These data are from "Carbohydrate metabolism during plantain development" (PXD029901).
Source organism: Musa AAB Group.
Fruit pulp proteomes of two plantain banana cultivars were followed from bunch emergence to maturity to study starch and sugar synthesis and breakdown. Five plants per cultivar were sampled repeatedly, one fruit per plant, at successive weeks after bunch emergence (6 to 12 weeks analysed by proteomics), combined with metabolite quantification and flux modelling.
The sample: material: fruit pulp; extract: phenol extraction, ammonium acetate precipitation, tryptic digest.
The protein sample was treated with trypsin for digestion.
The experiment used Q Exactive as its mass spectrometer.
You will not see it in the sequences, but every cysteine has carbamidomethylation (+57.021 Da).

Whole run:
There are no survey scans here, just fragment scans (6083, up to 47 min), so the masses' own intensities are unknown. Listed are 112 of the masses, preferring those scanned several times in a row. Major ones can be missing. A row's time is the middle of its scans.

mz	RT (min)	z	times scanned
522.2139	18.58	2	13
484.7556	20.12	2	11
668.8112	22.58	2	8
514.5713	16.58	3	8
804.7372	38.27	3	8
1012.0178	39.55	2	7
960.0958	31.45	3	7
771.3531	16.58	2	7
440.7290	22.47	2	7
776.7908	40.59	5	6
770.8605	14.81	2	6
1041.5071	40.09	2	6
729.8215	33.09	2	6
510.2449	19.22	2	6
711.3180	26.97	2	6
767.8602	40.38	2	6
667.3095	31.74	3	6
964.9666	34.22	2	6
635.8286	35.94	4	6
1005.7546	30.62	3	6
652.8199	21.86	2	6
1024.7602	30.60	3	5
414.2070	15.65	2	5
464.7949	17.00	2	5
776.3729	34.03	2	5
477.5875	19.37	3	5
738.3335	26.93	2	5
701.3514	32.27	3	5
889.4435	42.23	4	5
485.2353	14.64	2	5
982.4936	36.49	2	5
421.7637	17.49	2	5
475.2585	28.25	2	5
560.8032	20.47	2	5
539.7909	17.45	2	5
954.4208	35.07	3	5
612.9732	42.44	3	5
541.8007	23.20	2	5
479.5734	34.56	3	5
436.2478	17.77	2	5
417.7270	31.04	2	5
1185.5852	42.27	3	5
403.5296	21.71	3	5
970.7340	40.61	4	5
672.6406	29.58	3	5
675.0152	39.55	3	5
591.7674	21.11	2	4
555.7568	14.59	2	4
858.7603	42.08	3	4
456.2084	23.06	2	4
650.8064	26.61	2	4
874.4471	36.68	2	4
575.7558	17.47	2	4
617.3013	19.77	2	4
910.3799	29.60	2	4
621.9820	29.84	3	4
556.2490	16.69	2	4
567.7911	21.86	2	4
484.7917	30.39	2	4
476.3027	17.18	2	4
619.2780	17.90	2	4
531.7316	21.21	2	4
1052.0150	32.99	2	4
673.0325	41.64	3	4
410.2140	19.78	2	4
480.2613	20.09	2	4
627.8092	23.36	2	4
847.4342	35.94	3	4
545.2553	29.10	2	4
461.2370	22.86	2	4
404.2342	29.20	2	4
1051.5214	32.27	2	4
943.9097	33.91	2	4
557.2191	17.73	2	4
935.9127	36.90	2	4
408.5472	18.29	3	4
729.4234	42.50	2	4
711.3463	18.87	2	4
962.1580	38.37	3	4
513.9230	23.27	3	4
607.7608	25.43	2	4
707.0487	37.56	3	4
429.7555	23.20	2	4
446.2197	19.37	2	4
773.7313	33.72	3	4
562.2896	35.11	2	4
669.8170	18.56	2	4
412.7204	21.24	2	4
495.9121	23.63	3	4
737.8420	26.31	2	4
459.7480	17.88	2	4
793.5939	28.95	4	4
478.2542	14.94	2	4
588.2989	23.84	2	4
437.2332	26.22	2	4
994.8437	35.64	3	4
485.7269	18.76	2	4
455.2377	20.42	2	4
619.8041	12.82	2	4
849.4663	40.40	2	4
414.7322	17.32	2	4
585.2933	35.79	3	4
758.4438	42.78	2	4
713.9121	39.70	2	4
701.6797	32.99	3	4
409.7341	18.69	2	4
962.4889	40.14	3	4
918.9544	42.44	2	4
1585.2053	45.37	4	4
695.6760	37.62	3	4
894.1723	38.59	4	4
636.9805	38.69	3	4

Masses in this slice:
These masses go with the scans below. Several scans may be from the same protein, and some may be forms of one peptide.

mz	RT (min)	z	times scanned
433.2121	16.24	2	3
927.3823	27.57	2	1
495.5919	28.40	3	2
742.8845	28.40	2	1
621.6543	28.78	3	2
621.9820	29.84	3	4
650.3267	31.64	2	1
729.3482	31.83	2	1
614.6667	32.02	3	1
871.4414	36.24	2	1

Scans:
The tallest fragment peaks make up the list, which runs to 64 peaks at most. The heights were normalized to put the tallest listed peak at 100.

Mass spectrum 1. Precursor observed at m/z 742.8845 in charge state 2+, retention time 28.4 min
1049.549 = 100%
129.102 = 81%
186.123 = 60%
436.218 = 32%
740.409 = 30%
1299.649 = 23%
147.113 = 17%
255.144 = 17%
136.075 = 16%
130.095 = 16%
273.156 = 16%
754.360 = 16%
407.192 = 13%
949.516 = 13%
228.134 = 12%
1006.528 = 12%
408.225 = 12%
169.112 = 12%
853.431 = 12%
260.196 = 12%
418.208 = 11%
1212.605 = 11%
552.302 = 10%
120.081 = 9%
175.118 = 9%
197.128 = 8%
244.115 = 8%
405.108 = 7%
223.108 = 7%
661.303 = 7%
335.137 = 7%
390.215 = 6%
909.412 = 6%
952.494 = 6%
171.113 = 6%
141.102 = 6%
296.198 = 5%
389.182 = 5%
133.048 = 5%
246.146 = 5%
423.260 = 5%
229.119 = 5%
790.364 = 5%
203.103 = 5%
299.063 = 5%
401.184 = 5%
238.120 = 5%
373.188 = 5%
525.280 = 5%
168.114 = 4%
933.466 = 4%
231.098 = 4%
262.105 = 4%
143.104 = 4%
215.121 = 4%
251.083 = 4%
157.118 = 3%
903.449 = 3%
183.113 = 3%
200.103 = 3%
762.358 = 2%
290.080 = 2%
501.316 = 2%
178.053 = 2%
Labelled peaks:
y_1 +K 147.113
y_2 +L 260.196
y_3 +Y 423.260
y_4 +E 552.302
y_6 +SD 754.360
y_7 +V 853.431
y_8 +V 952.494
y_9 +P 1049.549
y_9(2+) 525.280
y_10 +Y 1212.605
y_11 +S 1299.649
b_2 +GK 186.123
b_3 +S 273.156
b_4 +Y 436.218
b_9 933.466
y_1-H2O 129.102
b_2-H2O 168.114
b_3-H2O 255.144
b_4-H2O 418.208
a_4 408.225
internal-PV 197.128
internal-PVV 296.198
immonium Y 136.075
Interpretation: GKSYPVVSDEYLK, almost certain
Protein: L-ascorbate peroxidase (GSMUA_39590.1, A0A804JW22, Musa acuminata)

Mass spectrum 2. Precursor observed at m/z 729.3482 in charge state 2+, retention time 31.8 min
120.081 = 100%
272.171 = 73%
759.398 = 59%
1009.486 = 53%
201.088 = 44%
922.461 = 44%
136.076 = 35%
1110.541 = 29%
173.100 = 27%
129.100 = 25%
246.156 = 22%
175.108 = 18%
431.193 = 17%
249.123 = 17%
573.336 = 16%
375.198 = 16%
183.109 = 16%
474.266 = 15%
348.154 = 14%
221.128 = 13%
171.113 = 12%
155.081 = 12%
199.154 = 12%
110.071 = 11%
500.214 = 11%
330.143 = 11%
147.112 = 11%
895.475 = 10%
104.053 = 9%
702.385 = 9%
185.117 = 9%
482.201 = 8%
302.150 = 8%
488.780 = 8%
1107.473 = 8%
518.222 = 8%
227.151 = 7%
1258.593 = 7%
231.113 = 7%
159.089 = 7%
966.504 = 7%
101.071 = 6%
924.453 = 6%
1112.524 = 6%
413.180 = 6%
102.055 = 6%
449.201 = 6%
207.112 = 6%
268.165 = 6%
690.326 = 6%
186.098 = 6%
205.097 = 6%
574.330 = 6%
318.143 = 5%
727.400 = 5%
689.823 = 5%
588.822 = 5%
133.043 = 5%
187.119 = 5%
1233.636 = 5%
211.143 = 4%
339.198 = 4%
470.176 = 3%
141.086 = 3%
Labelled peaks:
y_2 +AR 246.156
y_3 +E 375.198
y_4 +V 474.266
y_5 +V 573.336
y_7 +GE 759.398
y_8 +Y 922.461
y_9 +S 1009.486
y_10 +T 1110.541
b_2 +EA 201.088
b_3 +F 348.154
b_4 +T 449.201
b_3-H2O 330.143
b_4-H2O 431.193
b_5-H2O 518.222
a_1 102.055
internal-FT-CO 221.128
internal-FT-H2O 231.113
internal-FT 249.123
immonium F 120.081
immonium Y 136.076
Interpretation: EAFTSYGEVVEAR, almost certain
Protein: RRM domain-containing protein (A0A804IIH4, Musa acuminata)

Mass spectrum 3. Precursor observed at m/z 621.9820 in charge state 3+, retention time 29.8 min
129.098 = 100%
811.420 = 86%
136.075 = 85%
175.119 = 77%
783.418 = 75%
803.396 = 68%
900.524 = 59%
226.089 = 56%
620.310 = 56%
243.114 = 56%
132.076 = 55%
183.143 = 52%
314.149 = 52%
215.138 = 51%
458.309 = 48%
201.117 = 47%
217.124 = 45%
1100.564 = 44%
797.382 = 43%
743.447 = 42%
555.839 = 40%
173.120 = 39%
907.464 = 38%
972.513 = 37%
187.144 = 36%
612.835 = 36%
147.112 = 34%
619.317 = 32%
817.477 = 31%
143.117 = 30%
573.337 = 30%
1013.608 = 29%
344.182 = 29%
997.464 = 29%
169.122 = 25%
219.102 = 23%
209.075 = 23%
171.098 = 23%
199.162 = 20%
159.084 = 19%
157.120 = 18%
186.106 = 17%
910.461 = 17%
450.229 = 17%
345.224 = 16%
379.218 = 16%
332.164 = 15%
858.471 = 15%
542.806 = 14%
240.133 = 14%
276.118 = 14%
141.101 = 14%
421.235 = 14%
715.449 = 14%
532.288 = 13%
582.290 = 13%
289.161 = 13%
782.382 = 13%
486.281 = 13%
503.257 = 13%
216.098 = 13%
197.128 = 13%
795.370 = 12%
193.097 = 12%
Labelled peaks:
y_1 +R 175.119
y_3 +AV 345.224
y_4 +I 458.309
y_5 +D 573.337
y_7 +GL 743.447
y_8 +N(deam) 858.471
y_9 +N 972.513
y_11 +GA 1100.564
y_12(2+) +H 619.317
y_16(2+) 811.420
b_3 +NQA 314.149
Interpretation: NQAELAHGANN(deam)GLDIAVR, almost certain
Protein: L-ascorbate peroxidase (GSMUA_39590.1, A0A804JW22, Musa acuminata)

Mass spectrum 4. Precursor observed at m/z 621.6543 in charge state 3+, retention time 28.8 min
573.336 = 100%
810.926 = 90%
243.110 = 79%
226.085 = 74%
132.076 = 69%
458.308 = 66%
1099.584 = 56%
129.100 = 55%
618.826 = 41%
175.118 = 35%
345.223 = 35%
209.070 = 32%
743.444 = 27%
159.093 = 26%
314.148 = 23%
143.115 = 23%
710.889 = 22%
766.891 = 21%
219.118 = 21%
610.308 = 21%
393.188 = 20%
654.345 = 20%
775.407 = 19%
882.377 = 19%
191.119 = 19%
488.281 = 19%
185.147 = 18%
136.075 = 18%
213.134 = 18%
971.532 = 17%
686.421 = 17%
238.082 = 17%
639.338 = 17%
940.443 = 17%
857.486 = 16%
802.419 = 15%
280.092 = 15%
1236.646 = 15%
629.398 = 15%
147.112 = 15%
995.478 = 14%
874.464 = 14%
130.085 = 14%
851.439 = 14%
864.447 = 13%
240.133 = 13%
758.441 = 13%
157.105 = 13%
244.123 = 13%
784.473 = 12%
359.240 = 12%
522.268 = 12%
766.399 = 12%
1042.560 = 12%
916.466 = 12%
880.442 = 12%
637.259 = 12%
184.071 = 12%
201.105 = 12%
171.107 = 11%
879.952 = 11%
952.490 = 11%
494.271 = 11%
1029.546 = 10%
Against scan 3, the neutral mass is about 0.98 Da lighter. Shared peaks include that scan's b_3, y_1, y_3, y_4, y_5 and y_7. Shifted by that mass, divided by the ion's charge: scan 3's y_8 to 857.486, y_9 to 971.532, y_11 to 1099.584, y_12(2+) to 618.826, y_16(2+) to 810.926.
Labelled peaks:
y_1 +R 175.118
y_3 +AV 345.223
y_4 +I 458.308
y_5 +D 573.336
y_6 +L 686.421
y_7 +G 743.444
y_8 +N 857.486
y_9 +N 971.532
y_10 +A 1042.560
y_11 +G 1099.584
y_12 +H 1236.646
y_12(2+) 618.826
y_13(2+) +A 654.345
y_14(2+) +L 710.889
y_15(2+) +E 775.407
y_16(2+) +A 810.926
b_2 +NQ 243.110
b_3 +A 314.148
y_12-NH3(2+) 610.308
y_15-H2O(2+) 766.399
y_15-NH3(2+) 766.891
y_16-NH3(2+) 802.419
b_2-NH3 226.085
Interpretation: NQAELAHGANNGLDIAVR, almost certain
Protein: L-ascorbate peroxidase (GSMUA_39590.1, A0A804JW22, Musa acuminata)

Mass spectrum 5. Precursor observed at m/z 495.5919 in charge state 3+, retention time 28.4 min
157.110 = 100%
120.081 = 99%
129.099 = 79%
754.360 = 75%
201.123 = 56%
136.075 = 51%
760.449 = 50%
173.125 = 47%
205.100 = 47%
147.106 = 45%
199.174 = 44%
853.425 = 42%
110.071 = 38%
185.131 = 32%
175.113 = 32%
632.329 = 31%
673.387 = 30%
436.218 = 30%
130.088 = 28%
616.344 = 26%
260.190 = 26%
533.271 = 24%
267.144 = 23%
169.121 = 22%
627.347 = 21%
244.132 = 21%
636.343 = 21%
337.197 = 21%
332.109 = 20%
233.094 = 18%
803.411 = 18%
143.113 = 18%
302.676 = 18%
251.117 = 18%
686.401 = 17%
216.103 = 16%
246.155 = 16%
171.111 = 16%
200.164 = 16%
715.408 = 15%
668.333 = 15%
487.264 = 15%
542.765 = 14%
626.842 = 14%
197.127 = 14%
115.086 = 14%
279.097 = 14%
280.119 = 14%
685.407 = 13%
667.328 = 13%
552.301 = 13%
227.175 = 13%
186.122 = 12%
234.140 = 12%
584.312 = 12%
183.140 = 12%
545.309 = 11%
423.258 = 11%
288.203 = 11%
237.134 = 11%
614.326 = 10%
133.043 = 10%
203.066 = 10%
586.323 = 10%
The same neutral mass as scan 1, at another charge and at about the same time. The peaks in common include scan 1's b_2, b_4, y_3, y_4, y_6 and y_7.
Labelled peaks:
y_3 +YLK 423.258
y_4 +E 552.301
y_5 +D 667.328
y_6 +S 754.360
y_7 +V 853.425
b_2 +GK 186.122
b_4 +SY 436.218
b_5 +P 533.271
y_1-NH3 130.088
b_6-H2O 614.326
internal-SDE 332.109
immonium Y 136.075
Interpretation: GKSYPVVSDEYLK, almost certain
Protein: L-ascorbate peroxidase (GSMUA_39590.1, A0A804JW22, Musa acuminata)

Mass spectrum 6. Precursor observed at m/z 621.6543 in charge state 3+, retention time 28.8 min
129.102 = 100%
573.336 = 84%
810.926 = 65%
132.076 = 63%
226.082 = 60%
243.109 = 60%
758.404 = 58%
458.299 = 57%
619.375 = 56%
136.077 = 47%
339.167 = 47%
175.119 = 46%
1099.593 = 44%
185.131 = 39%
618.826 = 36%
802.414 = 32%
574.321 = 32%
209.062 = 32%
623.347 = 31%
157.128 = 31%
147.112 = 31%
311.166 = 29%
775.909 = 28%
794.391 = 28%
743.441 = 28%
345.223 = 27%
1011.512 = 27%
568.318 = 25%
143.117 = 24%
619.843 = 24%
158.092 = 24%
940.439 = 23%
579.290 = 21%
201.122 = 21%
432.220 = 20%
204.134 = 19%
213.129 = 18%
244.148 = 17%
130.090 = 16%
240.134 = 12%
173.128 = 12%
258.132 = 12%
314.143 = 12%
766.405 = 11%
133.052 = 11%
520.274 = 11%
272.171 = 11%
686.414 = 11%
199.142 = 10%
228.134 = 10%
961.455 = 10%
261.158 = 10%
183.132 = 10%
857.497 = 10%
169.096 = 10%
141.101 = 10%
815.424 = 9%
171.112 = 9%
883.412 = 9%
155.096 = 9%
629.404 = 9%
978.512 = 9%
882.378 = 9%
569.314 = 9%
Same precursor as scan 4 and at about the same time. Recurring here: scan 4's y_1, y_3, y_5, y_6, y_7, y_11, y_12(2+) and y_16(2+).
Labelled peaks:
y_1 +R 175.119
y_3 +AV 345.223
y_5 +DI 573.336
y_6 +L 686.414
y_7 +G 743.441
y_11 1099.593
y_12(2+) +H 618.826
y_16(2+) 810.926
b_2 +NQ 243.109
b_3 +A 314.143
y_1-NH3 158.092
y_15-H2O(2+) 766.405
y_16-NH3(2+) 802.414
b_2-NH3 226.082
Interpretation: NQAELAHGANNGLDIAVR, almost certain
Protein: L-ascorbate peroxidase (GSMUA_39590.1, A0A804JW22, Musa acuminata)

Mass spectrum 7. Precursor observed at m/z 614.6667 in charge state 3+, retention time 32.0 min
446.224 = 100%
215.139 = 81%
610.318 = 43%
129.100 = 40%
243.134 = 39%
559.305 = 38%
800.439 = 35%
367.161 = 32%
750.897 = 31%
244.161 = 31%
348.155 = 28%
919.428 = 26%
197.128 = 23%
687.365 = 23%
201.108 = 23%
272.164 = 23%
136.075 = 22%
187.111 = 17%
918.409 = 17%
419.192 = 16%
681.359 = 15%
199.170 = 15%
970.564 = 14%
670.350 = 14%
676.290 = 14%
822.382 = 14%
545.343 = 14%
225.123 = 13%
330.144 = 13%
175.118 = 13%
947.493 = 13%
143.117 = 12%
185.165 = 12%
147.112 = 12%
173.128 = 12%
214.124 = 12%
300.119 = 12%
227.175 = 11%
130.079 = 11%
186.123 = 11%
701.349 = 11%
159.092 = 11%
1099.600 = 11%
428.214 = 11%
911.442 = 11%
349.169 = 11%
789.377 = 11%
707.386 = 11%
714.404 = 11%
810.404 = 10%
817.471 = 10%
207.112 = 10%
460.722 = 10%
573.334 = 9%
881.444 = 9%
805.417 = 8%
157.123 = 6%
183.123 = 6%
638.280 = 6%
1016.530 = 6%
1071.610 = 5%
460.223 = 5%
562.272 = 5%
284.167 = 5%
Labelled peaks:
y_1 +K 147.112
y_3 +SD 349.169
y_4 +P 446.224
y_5 +L 559.305
y_6 +Q 687.365
y_7 +L 800.439
y_9 +GL 970.564
y_10 +E 1099.600
y_13(2+) +GEK 707.386
y_14(2+) +S 750.897
b_2 +EL 243.134
y_4-H2O 428.214
y_6-NH3 670.350
b_2-H2O 225.123
b_9-H2O 911.442
a_2 215.139
internal-PSD 300.119
Interpretation: ELVSGEKEGLLQLPSDK, almost certain
Protein: L-ascorbate peroxidase (GSMUA_39590.1, A0A804JW22, Musa acuminata)

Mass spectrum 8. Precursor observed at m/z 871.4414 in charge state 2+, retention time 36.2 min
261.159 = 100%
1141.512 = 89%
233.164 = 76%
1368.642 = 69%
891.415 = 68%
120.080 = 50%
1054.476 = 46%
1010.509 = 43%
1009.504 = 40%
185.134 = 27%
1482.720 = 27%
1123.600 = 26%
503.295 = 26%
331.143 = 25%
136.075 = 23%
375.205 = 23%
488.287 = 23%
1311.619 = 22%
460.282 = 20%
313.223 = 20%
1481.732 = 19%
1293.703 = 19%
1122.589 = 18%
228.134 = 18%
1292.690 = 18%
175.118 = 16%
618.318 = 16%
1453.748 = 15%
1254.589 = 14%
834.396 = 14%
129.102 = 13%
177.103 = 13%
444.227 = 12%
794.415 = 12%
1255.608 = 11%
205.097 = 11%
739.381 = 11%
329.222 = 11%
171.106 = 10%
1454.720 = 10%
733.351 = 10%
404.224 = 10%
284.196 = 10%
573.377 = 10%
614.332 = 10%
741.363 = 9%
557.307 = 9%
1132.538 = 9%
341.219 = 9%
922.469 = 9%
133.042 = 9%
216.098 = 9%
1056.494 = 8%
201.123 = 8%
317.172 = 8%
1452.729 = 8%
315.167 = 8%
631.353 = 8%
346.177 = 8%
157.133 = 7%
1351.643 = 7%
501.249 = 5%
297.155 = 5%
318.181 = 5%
Labelled peaks:
y_1 +R 175.118
y_4 +QSL 503.295
y_5 +D 618.318
y_6 +D 733.351
y_7 +T 834.396
y_8 +G 891.415
y_9 +Y 1054.476
y_10 +S 1141.512
y_11 +L 1254.589
y_12 +G 1311.619
y_13 +G 1368.642
y_14 +I 1481.732
y_14(2+) 741.363
b_2 +IF 261.159
b_5 +IGG 488.287
a_2 233.164
internal-LS 201.123
internal-QS 216.098
internal-IGG 228.134
internal-GGLS 315.167
internal-FIG 318.181
internal-IGGL 341.219
internal-FIGG 375.205
immonium F 120.080
immonium Y 136.075
Interpretation: IFIGGLSYGTDDQSLR, almost certain
Protein: RRM domain-containing protein (A0A804IIH4, Musa acuminata)

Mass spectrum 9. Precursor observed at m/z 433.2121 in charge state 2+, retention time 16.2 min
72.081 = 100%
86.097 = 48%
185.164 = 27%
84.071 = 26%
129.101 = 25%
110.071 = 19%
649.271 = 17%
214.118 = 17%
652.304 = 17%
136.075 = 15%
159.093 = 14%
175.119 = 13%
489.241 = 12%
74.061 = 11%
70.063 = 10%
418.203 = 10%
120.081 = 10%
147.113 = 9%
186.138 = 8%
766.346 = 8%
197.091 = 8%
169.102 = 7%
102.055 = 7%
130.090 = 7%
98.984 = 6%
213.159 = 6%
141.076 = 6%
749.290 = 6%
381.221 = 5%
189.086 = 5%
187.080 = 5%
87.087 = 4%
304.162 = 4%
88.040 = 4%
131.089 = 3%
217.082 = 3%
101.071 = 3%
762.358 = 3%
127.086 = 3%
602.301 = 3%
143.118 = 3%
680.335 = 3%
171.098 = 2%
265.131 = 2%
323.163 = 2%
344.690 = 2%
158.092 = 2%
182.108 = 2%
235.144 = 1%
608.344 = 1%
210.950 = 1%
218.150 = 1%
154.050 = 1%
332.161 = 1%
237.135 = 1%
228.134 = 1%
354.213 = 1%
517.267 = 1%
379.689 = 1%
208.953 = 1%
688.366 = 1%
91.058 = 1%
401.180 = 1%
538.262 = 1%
Labelled peaks:
y_1 +R 175.119
y_2 +E 304.162
y_3 +N 418.203
y_4 +A 489.241
y_5 +Y 652.304
y_6 +N 766.346
b_2 +VN 214.118
y_1-NH3 158.092
y_3-NH3 401.180
b_2-NH3 197.091
immonium V 72.081
immonium E 102.055
immonium Y 136.075
Interpretation: VNYANER, almost certain
Protein: RRM domain-containing protein (A0A804IIH4, Musa acuminata)

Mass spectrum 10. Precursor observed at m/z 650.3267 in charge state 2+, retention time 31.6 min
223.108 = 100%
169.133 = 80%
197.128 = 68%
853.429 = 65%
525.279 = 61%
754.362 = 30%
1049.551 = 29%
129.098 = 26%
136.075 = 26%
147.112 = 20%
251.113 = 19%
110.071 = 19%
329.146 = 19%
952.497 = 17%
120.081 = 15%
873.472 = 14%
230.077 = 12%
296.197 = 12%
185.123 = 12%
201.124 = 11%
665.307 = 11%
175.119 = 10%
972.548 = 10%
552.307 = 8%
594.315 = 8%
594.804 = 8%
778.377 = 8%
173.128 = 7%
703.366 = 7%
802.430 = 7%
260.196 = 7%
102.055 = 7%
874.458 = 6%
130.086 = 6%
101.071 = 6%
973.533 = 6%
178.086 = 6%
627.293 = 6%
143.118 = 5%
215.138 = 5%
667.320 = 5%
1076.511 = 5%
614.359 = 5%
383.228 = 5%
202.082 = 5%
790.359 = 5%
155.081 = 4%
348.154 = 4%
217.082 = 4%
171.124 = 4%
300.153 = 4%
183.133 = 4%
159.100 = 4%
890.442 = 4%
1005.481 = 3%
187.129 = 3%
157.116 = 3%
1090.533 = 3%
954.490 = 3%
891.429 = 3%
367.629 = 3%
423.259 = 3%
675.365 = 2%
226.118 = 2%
Against scan 5, the neutral mass is about 185.12 Da lighter. Shared peaks include scan 5's y_3, y_4, y_6 and y_7. Moved by the same mass: scan 5's b_5 to 348.154 (b_3 here).
Labelled peaks:
y_1 +K 147.112
y_2 +L 260.196
y_3 +Y 423.259
y_4 +E 552.307
y_6 +SD 754.362
y_7 +V 853.429
y_8 +V 952.497
y_9 +P 1049.551
y_9(2+) 525.279
b_3 +SYP 348.154
y_1-NH3 130.086
a_2 223.108
internal-PV-CO 169.133
internal-PV 197.128
internal-PVV 296.197
internal-PVVS 383.228
internal-PVVSDE 627.293
immonium E 102.055
immonium Y 136.075
Interpretation: SYPVVSDEYLK, almost certain
Protein: L-ascorbate peroxidase (GSMUA_39590.1, A0A804JW22, Musa acuminata)

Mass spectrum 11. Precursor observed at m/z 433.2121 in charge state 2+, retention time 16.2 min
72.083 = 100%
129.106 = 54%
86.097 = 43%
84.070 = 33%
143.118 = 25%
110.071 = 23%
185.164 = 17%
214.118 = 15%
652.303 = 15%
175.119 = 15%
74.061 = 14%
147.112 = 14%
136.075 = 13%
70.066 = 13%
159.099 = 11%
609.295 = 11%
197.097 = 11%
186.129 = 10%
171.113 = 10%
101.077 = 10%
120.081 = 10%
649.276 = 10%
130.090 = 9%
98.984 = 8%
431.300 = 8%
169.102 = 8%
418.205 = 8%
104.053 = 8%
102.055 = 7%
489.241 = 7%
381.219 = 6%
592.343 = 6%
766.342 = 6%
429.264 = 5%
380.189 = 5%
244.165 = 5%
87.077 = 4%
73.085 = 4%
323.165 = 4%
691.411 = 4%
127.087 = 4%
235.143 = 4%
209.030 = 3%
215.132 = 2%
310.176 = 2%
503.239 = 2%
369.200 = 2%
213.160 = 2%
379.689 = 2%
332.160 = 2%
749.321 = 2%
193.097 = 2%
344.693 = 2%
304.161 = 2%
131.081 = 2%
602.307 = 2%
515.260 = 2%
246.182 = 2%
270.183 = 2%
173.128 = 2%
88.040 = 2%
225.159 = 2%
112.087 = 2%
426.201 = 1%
Same precursor as scan 9 and at about the same time. Recurring here: that scan's b_2, y_1, y_2, y_3, y_4, y_5 and y_6.
Labelled peaks:
y_1 +R 175.119
y_2 +E 304.161
y_3 +N 418.205
y_4 +A 489.241
y_5 +Y 652.303
y_6 +N 766.342
b_2 +VN 214.118
y_6-NH3 749.321
immonium E 102.055
immonium R-NH3 112.087
immonium Y 136.075
Interpretation: VNYANER, almost certain
Protein: RRM domain-containing protein (A0A804IIH4, Musa acuminata)

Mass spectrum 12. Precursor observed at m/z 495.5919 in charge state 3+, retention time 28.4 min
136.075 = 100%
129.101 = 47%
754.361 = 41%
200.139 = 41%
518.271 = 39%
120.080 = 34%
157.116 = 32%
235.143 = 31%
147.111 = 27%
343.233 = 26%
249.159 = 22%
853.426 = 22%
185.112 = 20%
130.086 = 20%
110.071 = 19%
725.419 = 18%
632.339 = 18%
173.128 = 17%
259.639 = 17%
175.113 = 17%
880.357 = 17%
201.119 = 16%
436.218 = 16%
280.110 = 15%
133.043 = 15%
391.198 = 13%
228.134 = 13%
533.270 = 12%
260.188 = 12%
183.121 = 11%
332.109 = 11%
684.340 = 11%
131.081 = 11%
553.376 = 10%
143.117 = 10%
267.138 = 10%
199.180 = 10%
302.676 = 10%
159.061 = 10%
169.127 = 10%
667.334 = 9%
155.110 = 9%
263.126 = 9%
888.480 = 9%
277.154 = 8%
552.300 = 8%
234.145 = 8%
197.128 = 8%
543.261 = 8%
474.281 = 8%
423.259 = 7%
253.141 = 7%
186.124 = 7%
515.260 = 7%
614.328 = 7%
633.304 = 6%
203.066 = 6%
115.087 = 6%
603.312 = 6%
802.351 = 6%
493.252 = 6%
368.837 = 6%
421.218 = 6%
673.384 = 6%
Same precursor as scan 5 and at about the same time. Shared peaks include that scan's b_2, b_4, b_5, y_3, y_4, y_5, y_6 and y_7.
Labelled peaks:
y_1 +K 147.111
y_3 +YL 423.259
y_4 +E 552.300
y_5 +D 667.334
y_6 +S 754.361
y_7 +V 853.426
b_2 +GK 186.124
b_4 +SY 436.218
b_5 +P 533.270
b_5(2+) 267.138
b_6 +V 632.339
y_1-H2O 129.101
y_1-NH3 130.086
b_5-H2O 515.260
b_6-H2O 614.328
internal-SDE 332.109
immonium Y 136.075
Interpretation: GKSYPVVSDEYLK, almost certain
Protein: L-ascorbate peroxidase (GSMUA_39590.1, A0A804JW22, Musa acuminata)

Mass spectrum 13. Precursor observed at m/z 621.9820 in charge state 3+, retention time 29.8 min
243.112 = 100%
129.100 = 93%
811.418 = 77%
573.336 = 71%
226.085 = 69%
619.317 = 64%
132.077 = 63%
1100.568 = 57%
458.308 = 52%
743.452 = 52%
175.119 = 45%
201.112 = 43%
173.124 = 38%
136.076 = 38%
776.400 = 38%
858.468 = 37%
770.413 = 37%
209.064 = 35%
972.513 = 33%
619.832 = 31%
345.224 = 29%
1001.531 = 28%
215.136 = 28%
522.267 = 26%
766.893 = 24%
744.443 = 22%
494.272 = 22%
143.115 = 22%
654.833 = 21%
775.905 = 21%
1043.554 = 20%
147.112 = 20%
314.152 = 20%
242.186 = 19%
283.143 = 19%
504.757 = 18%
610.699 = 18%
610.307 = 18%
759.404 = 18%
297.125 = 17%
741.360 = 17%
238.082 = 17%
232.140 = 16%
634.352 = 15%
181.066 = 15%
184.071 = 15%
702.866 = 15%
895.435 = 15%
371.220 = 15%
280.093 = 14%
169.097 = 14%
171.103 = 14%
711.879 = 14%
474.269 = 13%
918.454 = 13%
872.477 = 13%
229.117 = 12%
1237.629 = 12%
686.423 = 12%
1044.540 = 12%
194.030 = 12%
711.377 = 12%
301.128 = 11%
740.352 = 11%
The same precursor as scan 3 and at about the same time. Recurring here: scan 3's y_3, y_4, y_5, y_8, y_9, y_11, y_12(2+) and y_16(2+).
Labelled peaks:
y_1 +R 175.119
y_3 +AV 345.224
y_4 +I 458.308
y_5 +D 573.336
y_6 +L 686.423
y_8 +N(deam)G 858.468
y_9 +N 972.513
y_10 +A 1043.554
y_11 +G 1100.568
y_12 +H 1237.629
y_12(2+) 619.317
y_13(2+) +A 654.833
y_14(2+) +L 711.377
y_15(2+) +E 775.905
y_16(2+) +A 811.418
b_2 +NQ 243.112
y_12-H2O(2+) 610.307
y_14-NH3(2+) 702.866
y_15-H2O(2+) 766.893
b_2-NH3 226.085
internal-LD 229.117
y_14(2+) 13C 711.879
y_15(2+) 13C 776.400
Interpretation: NQAELAHGANN(deam)GLDIAVR, almost certain
Protein: L-ascorbate peroxidase (GSMUA_39590.1, A0A804JW22, Musa acuminata)

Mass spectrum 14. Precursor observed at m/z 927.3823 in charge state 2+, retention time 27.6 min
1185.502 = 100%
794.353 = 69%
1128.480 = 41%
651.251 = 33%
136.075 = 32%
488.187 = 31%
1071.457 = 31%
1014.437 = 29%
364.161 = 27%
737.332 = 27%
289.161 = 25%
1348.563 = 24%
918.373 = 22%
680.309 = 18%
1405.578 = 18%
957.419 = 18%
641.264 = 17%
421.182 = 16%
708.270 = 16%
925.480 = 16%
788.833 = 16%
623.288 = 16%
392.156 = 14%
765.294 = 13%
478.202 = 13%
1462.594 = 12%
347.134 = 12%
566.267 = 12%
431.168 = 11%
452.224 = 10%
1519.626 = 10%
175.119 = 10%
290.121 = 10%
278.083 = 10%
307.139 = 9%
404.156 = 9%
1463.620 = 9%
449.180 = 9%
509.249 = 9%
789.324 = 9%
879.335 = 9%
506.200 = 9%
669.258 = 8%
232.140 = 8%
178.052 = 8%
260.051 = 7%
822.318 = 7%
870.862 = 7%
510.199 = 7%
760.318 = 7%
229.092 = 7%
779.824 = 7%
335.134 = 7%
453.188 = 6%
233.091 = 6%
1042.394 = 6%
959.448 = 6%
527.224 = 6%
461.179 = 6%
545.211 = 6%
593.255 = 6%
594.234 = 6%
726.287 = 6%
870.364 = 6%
Labelled peaks:
y_1 +R 175.119
y_2 +G 232.140
y_3 +G 289.161
y_4 +Y 452.224
y_5 +G 509.249
y_6 +G 566.267
y_7 +G 623.288
y_8 +G 680.309
y_9 +G 737.332
y_10 +G 794.353
y_11 +Y 957.419
y_12 +G 1014.437
y_13 +G 1071.457
y_14 +G 1128.480
y_15 +G 1185.502
y_15(2+) 593.255
y_16 +Y 1348.563
y_17 +G 1405.578
y_19 +GG 1519.626
y_19(2+) 760.318
y_20(2+) +G 788.833
y_21(2+) +Y 870.364
b_4 335.134
b_5 +G 392.156
b_6 +G 449.180
b_7 +G 506.200
b_8 +Y 669.258
b_9 +G 726.287
b_6-H2O 431.168
b_7-H2O 488.187
b_8-H2O 651.251
b_9-H2O 708.270
b_10-H2O 765.294
b_11-H2O 822.318
b_12-H2O 879.335
b_13-H2O 1042.394
a_4 307.139
a_5 364.161
a_6 421.182
a_7 478.202
a_8 641.264
p-H2O(2+) 918.373
internal-GGGG 229.092
immonium Y 136.075
y_21(2+) 13C 870.862
Interpretation: GGYGGGGYGGGGYGGGGGGYGGR, almost certain
Protein: RRM domain-containing protein (A0A804IIH4, Musa acuminata)

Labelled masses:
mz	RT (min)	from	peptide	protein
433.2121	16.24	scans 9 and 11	VNYANER	RRM domain-containing protein (A0A804IIH4)
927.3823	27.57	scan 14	GGYGGGGYGGGGYGGGGGGYGGR	RRM domain-containing protein (A0A804IIH4)
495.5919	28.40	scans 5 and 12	GKSYPVVSDEYLK	L-ascorbate peroxidase (A0A804JW22)
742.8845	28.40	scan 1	GKSYPVVSDEYLK	L-ascorbate peroxidase (A0A804JW22)
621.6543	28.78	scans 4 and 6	NQAELAHGANNGLDIAVR	L-ascorbate peroxidase (A0A804JW22)
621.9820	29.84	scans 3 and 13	NQAELAHGANN(deam)GLDIAVR	L-ascorbate peroxidase (A0A804JW22)
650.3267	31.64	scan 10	SYPVVSDEYLK	L-ascorbate peroxidase (A0A804JW22)
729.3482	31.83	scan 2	EAFTSYGEVVEAR	RRM domain-containing protein (A0A804IIH4)
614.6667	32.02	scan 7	ELVSGEKEGLLQLPSDK	L-ascorbate peroxidase (A0A804JW22)
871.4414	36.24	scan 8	IFIGGLSYGTDDQSLR	RRM domain-containing protein (A0A804IIH4)

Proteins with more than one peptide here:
- Scans 1, 3, 4, 5, 6, 7, 10, 12 and 13: 4 peptides of L-ascorbate peroxidase (GSMUA_39590.1, A0A804JW22, Musa acuminata). These scans cover residues 2-14, 62-79 and 192-208 of its 249 residues.
- Scans 2, 8, 9, 11 and 14: 4 peptides of RRM domain-containing protein (A0A804IIH4, Musa acuminata). These scans cover residues 33-61, 104-110 and 116-138 of its 308 residues.